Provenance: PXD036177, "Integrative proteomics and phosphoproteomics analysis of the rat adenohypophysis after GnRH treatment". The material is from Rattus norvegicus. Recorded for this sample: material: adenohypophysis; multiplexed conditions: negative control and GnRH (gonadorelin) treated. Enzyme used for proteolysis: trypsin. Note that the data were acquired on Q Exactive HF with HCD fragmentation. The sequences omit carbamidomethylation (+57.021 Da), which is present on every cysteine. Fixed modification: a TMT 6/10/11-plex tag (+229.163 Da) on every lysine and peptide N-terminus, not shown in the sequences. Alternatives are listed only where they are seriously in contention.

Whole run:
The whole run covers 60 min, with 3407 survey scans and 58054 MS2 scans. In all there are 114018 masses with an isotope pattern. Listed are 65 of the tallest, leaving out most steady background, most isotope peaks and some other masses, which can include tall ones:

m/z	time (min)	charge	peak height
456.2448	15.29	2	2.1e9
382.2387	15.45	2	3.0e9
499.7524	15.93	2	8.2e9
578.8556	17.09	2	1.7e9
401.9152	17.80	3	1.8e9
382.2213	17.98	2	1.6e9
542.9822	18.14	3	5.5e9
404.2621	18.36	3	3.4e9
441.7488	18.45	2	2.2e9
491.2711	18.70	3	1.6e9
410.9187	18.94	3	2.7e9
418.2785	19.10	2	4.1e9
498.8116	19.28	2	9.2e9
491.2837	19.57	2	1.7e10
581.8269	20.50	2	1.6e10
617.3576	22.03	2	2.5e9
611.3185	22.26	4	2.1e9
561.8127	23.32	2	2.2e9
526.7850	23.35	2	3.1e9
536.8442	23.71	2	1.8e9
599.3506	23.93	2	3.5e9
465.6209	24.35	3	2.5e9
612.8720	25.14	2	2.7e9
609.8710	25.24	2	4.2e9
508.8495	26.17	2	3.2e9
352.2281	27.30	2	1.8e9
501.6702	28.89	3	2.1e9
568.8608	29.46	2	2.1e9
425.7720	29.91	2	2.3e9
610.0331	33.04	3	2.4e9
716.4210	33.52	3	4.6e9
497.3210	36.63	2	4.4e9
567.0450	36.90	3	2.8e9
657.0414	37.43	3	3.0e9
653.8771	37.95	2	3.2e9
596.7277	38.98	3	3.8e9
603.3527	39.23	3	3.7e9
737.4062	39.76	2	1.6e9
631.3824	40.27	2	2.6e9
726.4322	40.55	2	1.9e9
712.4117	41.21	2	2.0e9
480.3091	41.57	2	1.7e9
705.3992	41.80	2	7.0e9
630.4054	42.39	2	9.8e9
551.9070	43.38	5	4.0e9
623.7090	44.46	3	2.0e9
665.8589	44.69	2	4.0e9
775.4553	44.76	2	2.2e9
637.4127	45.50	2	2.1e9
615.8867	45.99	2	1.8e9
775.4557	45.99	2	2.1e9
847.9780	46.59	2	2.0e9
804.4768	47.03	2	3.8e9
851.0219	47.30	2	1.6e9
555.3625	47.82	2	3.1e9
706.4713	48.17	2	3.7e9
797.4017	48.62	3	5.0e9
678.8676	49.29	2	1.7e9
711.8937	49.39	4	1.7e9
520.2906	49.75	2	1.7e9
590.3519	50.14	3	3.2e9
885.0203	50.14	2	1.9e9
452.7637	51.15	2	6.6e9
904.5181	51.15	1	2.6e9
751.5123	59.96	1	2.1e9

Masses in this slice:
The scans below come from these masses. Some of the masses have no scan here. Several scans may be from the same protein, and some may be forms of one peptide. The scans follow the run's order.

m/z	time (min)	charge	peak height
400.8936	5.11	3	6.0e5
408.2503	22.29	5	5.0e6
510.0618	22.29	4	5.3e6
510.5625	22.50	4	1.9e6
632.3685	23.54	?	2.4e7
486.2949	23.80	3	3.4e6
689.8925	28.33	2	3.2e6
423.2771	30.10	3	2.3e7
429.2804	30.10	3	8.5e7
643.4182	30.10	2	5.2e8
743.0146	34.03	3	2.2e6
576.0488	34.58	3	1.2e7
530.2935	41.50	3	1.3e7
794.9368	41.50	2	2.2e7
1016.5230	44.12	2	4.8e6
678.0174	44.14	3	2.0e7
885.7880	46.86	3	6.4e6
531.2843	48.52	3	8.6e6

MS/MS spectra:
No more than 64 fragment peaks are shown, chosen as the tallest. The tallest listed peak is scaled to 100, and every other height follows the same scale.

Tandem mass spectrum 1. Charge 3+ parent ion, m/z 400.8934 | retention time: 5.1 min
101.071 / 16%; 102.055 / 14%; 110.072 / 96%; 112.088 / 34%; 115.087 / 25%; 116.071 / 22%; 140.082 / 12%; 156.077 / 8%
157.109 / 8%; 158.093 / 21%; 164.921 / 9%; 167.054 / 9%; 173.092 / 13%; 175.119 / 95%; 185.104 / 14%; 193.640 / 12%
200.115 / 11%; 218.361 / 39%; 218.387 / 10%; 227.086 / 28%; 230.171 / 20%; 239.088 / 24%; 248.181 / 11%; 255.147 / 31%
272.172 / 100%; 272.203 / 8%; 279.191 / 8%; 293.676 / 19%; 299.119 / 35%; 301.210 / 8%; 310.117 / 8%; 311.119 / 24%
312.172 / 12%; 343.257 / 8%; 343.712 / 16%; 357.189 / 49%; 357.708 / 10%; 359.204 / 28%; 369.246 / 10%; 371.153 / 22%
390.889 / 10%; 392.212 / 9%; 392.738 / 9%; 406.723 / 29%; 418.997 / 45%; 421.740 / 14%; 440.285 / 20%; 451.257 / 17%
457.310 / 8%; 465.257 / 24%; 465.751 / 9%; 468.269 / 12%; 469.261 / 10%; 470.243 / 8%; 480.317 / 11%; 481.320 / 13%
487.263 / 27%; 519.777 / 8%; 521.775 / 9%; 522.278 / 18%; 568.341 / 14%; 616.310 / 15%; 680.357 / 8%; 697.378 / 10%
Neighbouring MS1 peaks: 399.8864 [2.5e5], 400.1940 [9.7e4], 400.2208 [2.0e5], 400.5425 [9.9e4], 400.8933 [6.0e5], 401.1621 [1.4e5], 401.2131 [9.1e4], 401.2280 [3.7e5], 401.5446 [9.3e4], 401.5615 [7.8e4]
Sequences that fit:
#1 RAQEQSPR (99%)
Fragment ions:
175.119,y1
272.172,y2
359.204,y3
487.263,y4
616.310,y5
193.640,b1(2+)
457.310,b2
357.708,b4(2+)
421.740,b5(2+)
465.257,b6(2+)
157.109,y1-H2O
158.093,y1-NH3
255.147,y2-NH3
470.243,y4-NH3
440.285,b2-NH3
568.341,b3-NH3
697.378,b4-NH3
101.071,imm(Q)
102.055,imm(E)
112.088,imm(R-NH3)
230.171,whole tag

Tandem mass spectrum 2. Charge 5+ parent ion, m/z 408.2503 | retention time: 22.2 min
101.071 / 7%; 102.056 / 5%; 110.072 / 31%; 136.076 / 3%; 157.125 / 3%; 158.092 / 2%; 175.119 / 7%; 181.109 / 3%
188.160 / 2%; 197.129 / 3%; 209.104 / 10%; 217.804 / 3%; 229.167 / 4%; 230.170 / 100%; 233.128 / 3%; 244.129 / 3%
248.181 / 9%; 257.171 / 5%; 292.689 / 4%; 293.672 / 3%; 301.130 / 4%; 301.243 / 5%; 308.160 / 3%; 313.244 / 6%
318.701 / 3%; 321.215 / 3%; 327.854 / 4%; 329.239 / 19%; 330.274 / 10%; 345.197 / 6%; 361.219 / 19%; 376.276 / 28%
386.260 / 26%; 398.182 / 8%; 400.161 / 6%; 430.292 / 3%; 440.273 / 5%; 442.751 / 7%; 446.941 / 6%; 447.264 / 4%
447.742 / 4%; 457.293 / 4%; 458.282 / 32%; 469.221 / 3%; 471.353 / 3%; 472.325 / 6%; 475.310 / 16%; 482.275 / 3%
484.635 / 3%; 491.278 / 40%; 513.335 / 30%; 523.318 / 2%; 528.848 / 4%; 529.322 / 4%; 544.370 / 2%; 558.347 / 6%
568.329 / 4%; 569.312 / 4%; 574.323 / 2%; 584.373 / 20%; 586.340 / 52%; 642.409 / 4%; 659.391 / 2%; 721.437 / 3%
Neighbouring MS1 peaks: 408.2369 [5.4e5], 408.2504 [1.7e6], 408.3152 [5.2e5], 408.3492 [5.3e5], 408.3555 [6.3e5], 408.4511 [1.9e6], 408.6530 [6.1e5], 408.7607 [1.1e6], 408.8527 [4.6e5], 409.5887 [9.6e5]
Sequences that fit:
#1 VEQLKPYHAHK (99%)
Fragment ions:
376.276,y1
513.335,y2
257.171,y2(2+)
584.373,y3
292.689,y3(2+)
721.437,y4
361.219,y4(2+)
442.751,y5(2+)
491.278,y6(2+)
327.854,y6(3+)
446.941,y7(3+)
484.635,y8(3+)
329.239,b1
458.282,b2
586.340,b3
528.848,b5(2+)
440.273,b2-H2O
568.329,b3-H2O
569.312,b3-NH3
301.243,a1
430.292,a2
558.347,a3
181.109,int HA-CO
209.104,int HA
301.130,int YH
398.182,int PYH
469.221,int PYHA
471.353,int LK
101.071,imm(Q)
102.056,imm(E)
110.072,imm(H)
136.076,imm(Y)
230.170,whole tag

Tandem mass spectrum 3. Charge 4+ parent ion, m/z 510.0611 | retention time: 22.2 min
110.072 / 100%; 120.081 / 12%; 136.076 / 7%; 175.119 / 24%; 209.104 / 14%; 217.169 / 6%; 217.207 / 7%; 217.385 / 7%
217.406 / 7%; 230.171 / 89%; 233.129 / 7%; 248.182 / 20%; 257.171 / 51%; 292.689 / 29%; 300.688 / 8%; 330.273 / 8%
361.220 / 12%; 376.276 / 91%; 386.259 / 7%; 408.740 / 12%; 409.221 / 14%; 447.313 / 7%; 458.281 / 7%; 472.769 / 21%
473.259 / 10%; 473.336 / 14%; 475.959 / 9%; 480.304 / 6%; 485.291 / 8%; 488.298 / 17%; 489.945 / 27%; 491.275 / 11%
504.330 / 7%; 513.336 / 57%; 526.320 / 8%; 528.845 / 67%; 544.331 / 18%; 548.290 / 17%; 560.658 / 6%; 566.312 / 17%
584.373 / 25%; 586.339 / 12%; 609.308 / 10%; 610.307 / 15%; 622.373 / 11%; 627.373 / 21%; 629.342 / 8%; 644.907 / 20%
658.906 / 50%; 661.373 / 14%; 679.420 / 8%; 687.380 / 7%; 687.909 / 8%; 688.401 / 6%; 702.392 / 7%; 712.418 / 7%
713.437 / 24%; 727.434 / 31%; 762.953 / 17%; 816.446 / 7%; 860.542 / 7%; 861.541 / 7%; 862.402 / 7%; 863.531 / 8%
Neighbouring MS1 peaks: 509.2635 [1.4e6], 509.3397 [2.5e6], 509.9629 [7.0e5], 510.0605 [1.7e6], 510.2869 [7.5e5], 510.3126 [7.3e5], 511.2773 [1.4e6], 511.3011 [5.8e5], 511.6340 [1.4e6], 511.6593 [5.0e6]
The same neutral mass as scan 2, in a different charge state and at about the same time. The peaks in common include scan 2's b5(2+), y1, y2, y2(2+), y3, y3(2+), y4(2+) and y6(2+).
Sequences that fit:
#1 VEQLKPYHAHK (99%)
Fragment ions:
376.276,y1
513.336,y2
257.171,y2(2+)
584.373,y3
292.689,y3(2+)
361.220,y4(2+)
491.275,y6(2+)
458.281,b2
586.339,b3
528.845,b5(2+)
658.906,b7(2+)
727.434,b8(2+)
485.291,b8(3+)
762.953,b9(2+)
209.104,int HA
110.072,imm(H)
136.076,imm(Y)
230.171,whole tag

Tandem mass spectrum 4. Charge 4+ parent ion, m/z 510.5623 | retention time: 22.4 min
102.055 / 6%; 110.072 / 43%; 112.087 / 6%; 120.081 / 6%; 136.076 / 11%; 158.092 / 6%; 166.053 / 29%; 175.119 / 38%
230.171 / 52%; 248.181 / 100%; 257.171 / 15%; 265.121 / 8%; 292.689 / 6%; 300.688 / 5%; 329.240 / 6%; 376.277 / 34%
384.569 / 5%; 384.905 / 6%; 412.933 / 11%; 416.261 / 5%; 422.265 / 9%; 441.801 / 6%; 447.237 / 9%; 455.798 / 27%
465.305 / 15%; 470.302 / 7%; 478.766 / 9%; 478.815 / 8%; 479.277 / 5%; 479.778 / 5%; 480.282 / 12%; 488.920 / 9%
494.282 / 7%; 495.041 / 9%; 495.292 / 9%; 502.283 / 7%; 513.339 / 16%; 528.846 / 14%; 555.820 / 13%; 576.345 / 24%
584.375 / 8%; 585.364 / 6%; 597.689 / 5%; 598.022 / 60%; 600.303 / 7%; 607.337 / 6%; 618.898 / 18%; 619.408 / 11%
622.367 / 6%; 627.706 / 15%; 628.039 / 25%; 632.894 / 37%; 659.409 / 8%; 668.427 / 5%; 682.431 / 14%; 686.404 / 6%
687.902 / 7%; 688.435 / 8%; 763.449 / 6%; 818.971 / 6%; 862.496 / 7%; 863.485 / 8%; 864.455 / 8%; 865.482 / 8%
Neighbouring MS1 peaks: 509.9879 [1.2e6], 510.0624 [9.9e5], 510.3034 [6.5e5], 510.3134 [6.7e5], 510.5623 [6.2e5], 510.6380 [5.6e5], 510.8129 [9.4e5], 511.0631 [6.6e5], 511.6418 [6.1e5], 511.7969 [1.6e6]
Sequences that fit:
#1 VEQLKPYHAHK with an M+2 precursor (30%)
Fragment ions:
376.277,y1
513.339,y2
257.171,y2(2+)
584.375,y3
292.689,y3(2+)
329.240,b1
528.846,b5(2+)
102.055,imm(E)
110.072,imm(H)
136.076,imm(Y)
230.171,whole tag

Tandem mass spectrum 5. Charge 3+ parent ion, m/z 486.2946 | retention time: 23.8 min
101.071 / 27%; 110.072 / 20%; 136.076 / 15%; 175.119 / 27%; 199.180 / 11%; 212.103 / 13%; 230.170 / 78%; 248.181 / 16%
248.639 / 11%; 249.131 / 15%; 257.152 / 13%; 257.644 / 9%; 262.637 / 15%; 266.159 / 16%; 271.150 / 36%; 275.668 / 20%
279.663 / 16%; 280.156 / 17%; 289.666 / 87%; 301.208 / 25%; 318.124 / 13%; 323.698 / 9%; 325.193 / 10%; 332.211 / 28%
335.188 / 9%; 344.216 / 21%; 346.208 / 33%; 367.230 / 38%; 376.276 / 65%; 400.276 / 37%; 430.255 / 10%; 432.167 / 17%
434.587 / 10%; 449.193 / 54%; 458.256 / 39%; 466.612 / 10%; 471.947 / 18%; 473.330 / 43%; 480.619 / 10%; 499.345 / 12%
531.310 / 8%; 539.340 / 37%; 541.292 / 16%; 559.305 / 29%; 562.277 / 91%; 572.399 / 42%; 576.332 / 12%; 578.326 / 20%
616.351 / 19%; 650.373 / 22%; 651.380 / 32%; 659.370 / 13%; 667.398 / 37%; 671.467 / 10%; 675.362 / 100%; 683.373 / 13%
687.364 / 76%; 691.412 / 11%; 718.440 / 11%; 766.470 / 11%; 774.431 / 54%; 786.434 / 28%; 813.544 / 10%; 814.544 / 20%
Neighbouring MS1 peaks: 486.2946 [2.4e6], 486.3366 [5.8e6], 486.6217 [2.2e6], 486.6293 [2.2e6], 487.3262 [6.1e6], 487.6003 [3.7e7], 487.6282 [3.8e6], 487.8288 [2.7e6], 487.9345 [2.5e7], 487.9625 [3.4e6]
Sequences that fit:
#1 HPNIVQYK (99%)
Fragment ions:
376.276,y1
539.340,y2
667.398,y3
766.470,y4
367.230,b1
578.326,b3
289.666,b3(2+)
691.412,b4
346.208,b4(2+)
650.373,y3-NH3
480.619,p-NH3(3+)
101.071,imm(Q)
110.072,imm(H)
136.076,imm(Y)
230.170,whole tag

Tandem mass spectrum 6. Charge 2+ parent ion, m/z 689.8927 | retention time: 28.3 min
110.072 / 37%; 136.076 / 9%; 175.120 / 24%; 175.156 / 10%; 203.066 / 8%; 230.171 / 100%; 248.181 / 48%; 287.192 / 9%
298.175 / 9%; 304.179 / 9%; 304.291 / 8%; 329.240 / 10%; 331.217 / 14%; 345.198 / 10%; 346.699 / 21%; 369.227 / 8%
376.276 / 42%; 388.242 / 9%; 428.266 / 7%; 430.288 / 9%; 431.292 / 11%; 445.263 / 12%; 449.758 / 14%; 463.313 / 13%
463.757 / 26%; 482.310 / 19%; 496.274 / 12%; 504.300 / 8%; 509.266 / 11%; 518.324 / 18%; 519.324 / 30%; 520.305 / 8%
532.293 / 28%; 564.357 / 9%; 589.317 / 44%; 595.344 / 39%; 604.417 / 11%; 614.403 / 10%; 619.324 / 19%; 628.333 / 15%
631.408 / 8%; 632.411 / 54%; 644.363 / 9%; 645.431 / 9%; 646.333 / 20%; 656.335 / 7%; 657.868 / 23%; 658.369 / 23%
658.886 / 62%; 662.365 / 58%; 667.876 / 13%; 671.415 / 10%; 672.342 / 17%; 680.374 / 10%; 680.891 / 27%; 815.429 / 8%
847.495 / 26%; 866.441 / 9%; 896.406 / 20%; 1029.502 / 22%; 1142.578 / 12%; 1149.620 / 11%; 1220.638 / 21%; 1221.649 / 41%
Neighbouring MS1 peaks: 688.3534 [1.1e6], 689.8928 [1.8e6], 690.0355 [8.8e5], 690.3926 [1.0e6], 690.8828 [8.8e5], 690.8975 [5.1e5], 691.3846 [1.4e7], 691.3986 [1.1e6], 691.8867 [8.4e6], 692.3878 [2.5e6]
Sequences that fit:
#1 GTGSPWTSK (99%)
Fragment ions:
376.276,y1
463.313,y2
564.357,y3
847.495,y5
496.274,y7(2+)
287.192,b1
388.242,b2
445.263,b3
532.293,b4
815.429,b6
504.300,a4
680.891,p-H2O(2+)
230.171,whole tag

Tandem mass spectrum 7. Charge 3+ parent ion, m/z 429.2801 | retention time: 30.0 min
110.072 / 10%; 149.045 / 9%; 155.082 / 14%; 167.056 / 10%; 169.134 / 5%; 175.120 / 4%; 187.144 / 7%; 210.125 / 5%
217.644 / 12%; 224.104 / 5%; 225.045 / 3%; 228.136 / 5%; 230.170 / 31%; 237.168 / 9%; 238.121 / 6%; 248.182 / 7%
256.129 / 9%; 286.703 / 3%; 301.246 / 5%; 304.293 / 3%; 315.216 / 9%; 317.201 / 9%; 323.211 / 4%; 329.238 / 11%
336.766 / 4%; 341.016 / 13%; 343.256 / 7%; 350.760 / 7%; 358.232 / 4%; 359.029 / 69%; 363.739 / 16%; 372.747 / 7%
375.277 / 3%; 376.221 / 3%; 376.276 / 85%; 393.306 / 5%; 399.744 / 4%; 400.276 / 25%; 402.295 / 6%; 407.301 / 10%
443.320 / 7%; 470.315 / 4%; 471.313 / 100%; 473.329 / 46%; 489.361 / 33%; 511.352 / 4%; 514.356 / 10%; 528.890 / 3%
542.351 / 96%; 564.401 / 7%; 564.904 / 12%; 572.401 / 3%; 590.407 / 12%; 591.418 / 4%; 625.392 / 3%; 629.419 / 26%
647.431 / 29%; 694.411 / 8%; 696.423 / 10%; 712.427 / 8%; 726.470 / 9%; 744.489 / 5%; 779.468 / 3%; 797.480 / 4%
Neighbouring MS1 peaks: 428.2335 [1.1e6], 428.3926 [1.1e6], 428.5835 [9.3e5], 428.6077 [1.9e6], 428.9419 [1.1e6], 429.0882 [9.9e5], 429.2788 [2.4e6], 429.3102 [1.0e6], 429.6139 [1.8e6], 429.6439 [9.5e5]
Sequences that fit:
#1 VAAAPGTLK (99%)
Fragment ions:
376.276,y1
489.361,y2
590.407,y3
647.431,y4
744.489,y5
372.747,y5(2+)
329.238,b1
400.276,b2
471.313,b3
542.351,b4
696.423,b6
797.480,b7
572.401,y3-H2O
286.703,y3-H2O(2+)
629.419,y4-H2O
315.216,y4-H2O(2+)
726.470,y5-H2O
363.739,y5-H2O(2+)
779.468,b7-H2O
301.246,a1
443.320,a3
514.356,a4
155.082,int PG
238.121,int PGT-H2O
256.129,int PGT
230.170,whole tag

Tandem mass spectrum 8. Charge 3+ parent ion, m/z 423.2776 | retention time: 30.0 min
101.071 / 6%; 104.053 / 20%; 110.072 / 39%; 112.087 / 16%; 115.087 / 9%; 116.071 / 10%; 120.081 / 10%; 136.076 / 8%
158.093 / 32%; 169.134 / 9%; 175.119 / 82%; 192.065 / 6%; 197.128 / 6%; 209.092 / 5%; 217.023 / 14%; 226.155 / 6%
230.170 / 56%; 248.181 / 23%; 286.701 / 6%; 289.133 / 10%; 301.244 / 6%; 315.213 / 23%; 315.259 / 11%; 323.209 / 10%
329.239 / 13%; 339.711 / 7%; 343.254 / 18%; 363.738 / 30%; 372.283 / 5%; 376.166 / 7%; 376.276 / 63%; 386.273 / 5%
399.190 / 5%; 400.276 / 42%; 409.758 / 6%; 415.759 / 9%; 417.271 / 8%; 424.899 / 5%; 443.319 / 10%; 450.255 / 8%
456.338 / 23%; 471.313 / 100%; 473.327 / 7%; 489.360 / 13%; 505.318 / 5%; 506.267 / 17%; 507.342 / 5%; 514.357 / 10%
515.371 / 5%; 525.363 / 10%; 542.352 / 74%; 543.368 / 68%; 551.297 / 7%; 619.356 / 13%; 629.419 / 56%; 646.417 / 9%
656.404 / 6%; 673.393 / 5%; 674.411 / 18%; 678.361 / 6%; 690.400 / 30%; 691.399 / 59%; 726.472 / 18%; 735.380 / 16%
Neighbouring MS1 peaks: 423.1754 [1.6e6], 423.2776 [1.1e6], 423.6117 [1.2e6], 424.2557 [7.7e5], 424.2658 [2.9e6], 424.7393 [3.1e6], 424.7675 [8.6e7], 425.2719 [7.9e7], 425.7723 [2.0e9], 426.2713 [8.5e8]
Compared with scan 7, this peptide measures about 18.01 Da lighter. The peaks in common include that scan's b1, b2, b3, b4, y1 and y2. Moved by the same mass, divided by the ion's charge: that scan's y4 to 629.419, y5 to 726.472, y5(2+) to 363.738.
Sequences that fit:
#1 VAAAPGT[-18.0106]LK (85%)
Fragment ions:
376.276,y1
489.360,y2
286.701,y3(2+)
629.419,y4
315.213,y4(2+)
726.472,y5
363.738,y5(2+)
329.239,b1
400.276,b2
471.313,b3
542.352,b4
301.244,a1
372.283,a2
443.319,a3
514.357,a4
417.271,p-H2O(3+)
230.170,whole tag

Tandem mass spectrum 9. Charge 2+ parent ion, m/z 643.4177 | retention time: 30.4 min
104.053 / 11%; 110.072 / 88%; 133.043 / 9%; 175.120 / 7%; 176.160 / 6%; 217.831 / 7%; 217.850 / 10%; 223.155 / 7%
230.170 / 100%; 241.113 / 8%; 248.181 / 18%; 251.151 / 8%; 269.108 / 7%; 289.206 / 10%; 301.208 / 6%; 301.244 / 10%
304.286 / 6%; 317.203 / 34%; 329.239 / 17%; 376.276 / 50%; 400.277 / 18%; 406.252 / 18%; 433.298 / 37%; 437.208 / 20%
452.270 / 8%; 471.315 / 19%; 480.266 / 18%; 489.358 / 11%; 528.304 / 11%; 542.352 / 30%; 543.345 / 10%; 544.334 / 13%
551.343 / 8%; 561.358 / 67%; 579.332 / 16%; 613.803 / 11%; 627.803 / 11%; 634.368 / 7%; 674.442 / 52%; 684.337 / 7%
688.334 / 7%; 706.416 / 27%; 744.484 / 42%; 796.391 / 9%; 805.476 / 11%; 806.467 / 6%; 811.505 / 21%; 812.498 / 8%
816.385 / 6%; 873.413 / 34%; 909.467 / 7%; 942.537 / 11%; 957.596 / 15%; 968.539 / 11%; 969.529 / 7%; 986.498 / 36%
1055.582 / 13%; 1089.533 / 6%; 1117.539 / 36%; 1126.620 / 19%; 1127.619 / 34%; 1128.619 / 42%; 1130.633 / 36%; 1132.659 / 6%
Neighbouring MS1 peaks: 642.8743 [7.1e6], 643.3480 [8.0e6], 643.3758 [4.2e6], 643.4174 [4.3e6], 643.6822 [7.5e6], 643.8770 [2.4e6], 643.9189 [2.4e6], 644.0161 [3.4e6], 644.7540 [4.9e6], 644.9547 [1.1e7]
Same neutral mass as scan 7, at another charge and at about the same time. Shared peaks include scan 7's b1, b2, b3, b4, y1, y2 and y5.
Sequences that fit:
#1 VAAAPGTLK (99%)
Fragment ions:
376.276,y1
489.358,y2
744.484,y5
957.596,y8
329.239,b1
400.277,b2
471.315,b3
542.352,b4
301.244,a1
230.170,whole tag
Probable second peptide in the scan: SYVGCIK [z=2] - b2 480.266, b3 579.332, y4 706.416, b5 796.391, b6 909.467

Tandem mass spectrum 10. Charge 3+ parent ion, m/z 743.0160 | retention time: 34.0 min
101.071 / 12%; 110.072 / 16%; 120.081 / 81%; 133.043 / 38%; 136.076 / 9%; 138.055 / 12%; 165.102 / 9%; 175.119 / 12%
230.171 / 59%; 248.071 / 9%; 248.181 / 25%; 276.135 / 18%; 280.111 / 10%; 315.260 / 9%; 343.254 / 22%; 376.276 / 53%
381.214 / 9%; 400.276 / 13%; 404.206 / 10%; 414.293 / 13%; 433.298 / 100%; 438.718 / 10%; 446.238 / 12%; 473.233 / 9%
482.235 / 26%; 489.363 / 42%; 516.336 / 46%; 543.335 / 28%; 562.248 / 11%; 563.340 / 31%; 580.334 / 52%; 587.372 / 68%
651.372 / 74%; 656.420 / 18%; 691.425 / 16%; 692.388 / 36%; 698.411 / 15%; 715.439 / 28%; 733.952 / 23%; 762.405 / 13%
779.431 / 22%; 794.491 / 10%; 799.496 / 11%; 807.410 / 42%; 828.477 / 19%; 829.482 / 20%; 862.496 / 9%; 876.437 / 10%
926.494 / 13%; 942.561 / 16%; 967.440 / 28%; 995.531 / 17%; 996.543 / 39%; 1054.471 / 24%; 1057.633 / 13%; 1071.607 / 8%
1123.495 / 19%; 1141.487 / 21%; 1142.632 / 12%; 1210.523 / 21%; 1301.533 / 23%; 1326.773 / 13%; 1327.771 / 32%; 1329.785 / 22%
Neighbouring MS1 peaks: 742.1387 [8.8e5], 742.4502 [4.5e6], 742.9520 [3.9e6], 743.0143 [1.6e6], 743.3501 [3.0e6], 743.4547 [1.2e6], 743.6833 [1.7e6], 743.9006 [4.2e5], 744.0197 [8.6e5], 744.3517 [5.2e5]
Sequences that fit:
#1 GLYEDCSSCFQAM[+15.9949]GK (99%)
Fragment ions:
376.276,y1
433.298,y2
580.334,y3
651.372,y4
779.431,y5
926.494,y6
400.276,b2
563.340,b3
692.388,b4
807.410,b5
967.440,b6
1054.471,b7
1301.533,b9
516.336,y3-CH4SO
587.372,y4-CH4SO
762.405,y5-NH3
862.496,y6-CH4SO
1123.495,b8-H2O
248.071,int CS
276.135,int FQ
101.071,imm(Q)
120.081,imm(F)
133.043,imm(C(cam))
136.076,imm(Y)
230.171,whole tag
Probable second peptide in the scan: LAELHSDLK [z=2] - b2 414.293, y2 489.363, b3 543.335, b4 656.420, y4 691.425, y5 828.477, b7 995.531

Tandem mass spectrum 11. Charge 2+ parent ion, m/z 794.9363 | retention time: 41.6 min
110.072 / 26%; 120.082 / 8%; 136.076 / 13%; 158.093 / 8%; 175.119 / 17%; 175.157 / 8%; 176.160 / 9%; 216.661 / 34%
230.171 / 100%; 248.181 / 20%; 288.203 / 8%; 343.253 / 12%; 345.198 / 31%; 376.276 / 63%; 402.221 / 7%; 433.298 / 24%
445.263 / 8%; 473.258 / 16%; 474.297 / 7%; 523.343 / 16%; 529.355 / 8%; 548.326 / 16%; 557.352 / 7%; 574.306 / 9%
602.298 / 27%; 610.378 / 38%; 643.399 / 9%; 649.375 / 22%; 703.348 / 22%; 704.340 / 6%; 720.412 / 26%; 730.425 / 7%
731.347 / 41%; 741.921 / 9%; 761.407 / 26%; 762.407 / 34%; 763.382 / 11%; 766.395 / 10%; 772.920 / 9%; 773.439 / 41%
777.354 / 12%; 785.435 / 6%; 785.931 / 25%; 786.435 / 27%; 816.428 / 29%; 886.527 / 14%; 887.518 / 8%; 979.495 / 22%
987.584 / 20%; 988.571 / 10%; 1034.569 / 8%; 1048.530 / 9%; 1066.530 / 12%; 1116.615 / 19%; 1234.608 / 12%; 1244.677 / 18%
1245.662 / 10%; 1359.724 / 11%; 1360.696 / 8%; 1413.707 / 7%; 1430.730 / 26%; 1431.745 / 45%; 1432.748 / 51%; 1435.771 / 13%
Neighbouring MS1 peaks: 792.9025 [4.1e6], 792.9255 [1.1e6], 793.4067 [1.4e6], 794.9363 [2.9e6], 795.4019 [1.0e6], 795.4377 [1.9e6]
Sequences that fit:
#1 DGAETLYSFK (99%)
Fragment ions:
376.276,y1
523.343,y2
610.378,y3
773.439,y4
886.527,y5
987.584,y6
1116.615,y7
1244.677,y9
345.198,b1
402.221,b2
473.258,b3
602.298,b4
703.348,b5
816.428,b6
979.495,b7
1066.530,b8
1048.530,b8-H2O
445.263,a3
574.306,a4
785.931,p-H2O(2+)
120.082,imm(F)
136.076,imm(Y)
230.171,whole tag
786.435,p-H2O(2+) 13C

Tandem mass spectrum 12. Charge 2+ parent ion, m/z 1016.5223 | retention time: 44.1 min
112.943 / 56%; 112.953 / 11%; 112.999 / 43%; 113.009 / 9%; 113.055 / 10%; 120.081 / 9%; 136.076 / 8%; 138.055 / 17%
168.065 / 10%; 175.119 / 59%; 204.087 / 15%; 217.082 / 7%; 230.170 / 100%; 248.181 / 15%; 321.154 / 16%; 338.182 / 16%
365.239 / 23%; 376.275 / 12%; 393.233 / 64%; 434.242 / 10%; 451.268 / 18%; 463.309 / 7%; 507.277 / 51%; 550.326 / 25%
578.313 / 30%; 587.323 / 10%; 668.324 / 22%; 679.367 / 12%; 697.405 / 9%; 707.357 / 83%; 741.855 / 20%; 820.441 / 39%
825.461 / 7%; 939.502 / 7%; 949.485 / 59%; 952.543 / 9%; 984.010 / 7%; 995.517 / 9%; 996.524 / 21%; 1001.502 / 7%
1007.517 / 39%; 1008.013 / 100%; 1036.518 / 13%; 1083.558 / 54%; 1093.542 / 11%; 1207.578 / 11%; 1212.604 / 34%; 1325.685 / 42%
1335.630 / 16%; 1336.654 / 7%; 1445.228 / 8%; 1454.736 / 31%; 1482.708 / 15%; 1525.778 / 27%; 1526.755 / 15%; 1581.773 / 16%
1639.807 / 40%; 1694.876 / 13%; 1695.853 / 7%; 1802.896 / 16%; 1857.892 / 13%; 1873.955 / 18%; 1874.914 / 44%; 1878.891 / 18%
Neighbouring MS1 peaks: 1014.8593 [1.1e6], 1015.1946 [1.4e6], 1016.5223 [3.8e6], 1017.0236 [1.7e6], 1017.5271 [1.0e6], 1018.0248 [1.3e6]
Sequences that fit:
#1 YNAELESGNQFVLYR (99%)
Fragment ions:
175.119,y1
338.182,y2
451.268,y3
697.405,y5
825.461,y6
939.502,y7
996.524,y8
1083.558,y9
1212.604,y10
1325.685,y11
1454.736,y12
1525.778,y13
1639.807,y14
393.233,b1
507.277,b2
578.313,b3
707.357,b4
820.441,b5
949.485,b6
1036.518,b7
1093.542,b8
1207.578,b9
1335.630,b10
1482.708,b11
1581.773,b12
1694.876,b13
321.154,y2-NH3
434.242,y3-NH3
365.239,a1
1007.517,p-H2O(2+)
1008.013,p-NH3(2+)
217.082,int ES
120.081,imm(F)
136.076,imm(Y)
230.170,whole tag

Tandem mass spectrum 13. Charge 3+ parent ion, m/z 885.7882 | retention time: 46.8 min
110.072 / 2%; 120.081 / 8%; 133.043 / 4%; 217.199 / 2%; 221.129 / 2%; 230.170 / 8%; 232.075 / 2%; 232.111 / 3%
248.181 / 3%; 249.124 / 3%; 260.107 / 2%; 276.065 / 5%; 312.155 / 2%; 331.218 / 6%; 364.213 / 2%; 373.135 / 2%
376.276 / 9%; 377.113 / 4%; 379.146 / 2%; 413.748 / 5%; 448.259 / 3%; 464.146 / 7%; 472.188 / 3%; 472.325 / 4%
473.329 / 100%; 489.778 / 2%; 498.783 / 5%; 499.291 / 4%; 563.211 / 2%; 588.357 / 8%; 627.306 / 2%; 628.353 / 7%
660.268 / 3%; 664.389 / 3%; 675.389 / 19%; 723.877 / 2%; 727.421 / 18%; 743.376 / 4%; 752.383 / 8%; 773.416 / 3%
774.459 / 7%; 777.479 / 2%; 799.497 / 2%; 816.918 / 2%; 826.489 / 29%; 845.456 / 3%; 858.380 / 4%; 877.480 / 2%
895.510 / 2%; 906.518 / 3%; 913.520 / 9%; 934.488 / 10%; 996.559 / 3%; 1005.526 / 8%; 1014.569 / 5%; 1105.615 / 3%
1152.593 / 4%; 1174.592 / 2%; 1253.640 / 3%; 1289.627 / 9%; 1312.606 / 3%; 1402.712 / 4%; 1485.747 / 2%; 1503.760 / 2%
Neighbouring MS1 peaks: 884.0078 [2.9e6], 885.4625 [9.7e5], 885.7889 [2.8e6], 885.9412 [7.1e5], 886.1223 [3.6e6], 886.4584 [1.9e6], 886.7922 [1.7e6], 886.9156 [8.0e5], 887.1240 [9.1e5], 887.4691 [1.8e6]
Sequences that fit:
#1 TPAEVVSTCDITFACVSDPK (99%)
Fragment ions:
376.276,y1
473.329,y2
588.357,y3
675.389,y4
774.459,y5
934.488,y6
1005.526,y7
1152.593,y8
1253.640,y9
331.218,b1
628.353,b4
727.421,b5
826.489,b6
913.520,b7
1014.569,b8
1174.592,b9
1289.627,b10
1402.712,b11
1503.760,b12
895.510,b7-H2O
996.559,b8-H2O
1485.747,b12-H2O
221.129,int TF-CO
232.075,int AC
232.111,int CV-CO
249.124,int TF
260.107,int CV
276.065,int CD
377.113,int TCD
379.146,int FAC
464.146,int STCD
120.081,imm(F)
133.043,imm(C(cam))
230.170,whole tag

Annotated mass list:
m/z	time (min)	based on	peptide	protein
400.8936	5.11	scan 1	RAQEQSPR	Glyr1
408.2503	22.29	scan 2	VEQLKPYHAHK	Glyr1
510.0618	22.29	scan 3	VEQLKPYHAHK	Glyr1
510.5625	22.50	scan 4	VEQLKPYHAHK with an M+2 precursor (only a guess)	Glyr1, if the peptide is right
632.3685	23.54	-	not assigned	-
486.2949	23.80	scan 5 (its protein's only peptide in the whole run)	HPNIVQYK	Nek1 (rests on one peptide)
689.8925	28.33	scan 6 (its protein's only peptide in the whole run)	GTGSPWTSK	Slc29a3 (rests on one peptide)
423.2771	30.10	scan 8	VAAAPGT[-18.0106]LK	a variant or close relative of Rpl7
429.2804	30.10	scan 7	VAAAPGTLK	a variant or close relative of Rpl7
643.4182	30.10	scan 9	VAAAPGTLK	a variant or close relative of Rpl7
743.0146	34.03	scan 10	GLYEDCSSCFQAM[+15.9949]GK	Glyr1
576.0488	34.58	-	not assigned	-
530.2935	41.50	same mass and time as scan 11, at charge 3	DGAETLYSFK	Map1 (or a close relative)
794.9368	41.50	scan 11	DGAETLYSFK	Map1 (or a close relative)
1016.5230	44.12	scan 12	YNAELESGNQFVLYR	Map1
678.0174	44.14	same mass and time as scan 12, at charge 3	YNAELESGNQFVLYR	Map1
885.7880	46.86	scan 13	TPAEVVSTCDITFACVSDPK	Glyr1
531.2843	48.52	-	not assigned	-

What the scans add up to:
- Scans 1, 2, 3, 10 and 13: 4 peptides of Cytokine-like nuclear factor N-PAC (Glyr1, Q5RKH0). These scans cover residues 57-67, 161-168, 315-334 and 407-421 of its 552 residues. Scan 4 may belong here too.
- Scans 11 and 12: 2 peptides of T-kininogen 1 (Map1, P01048). These scans cover residues 44-58 and 66-75 of its 430 residues. 1 of the peptides could also come from a close relative.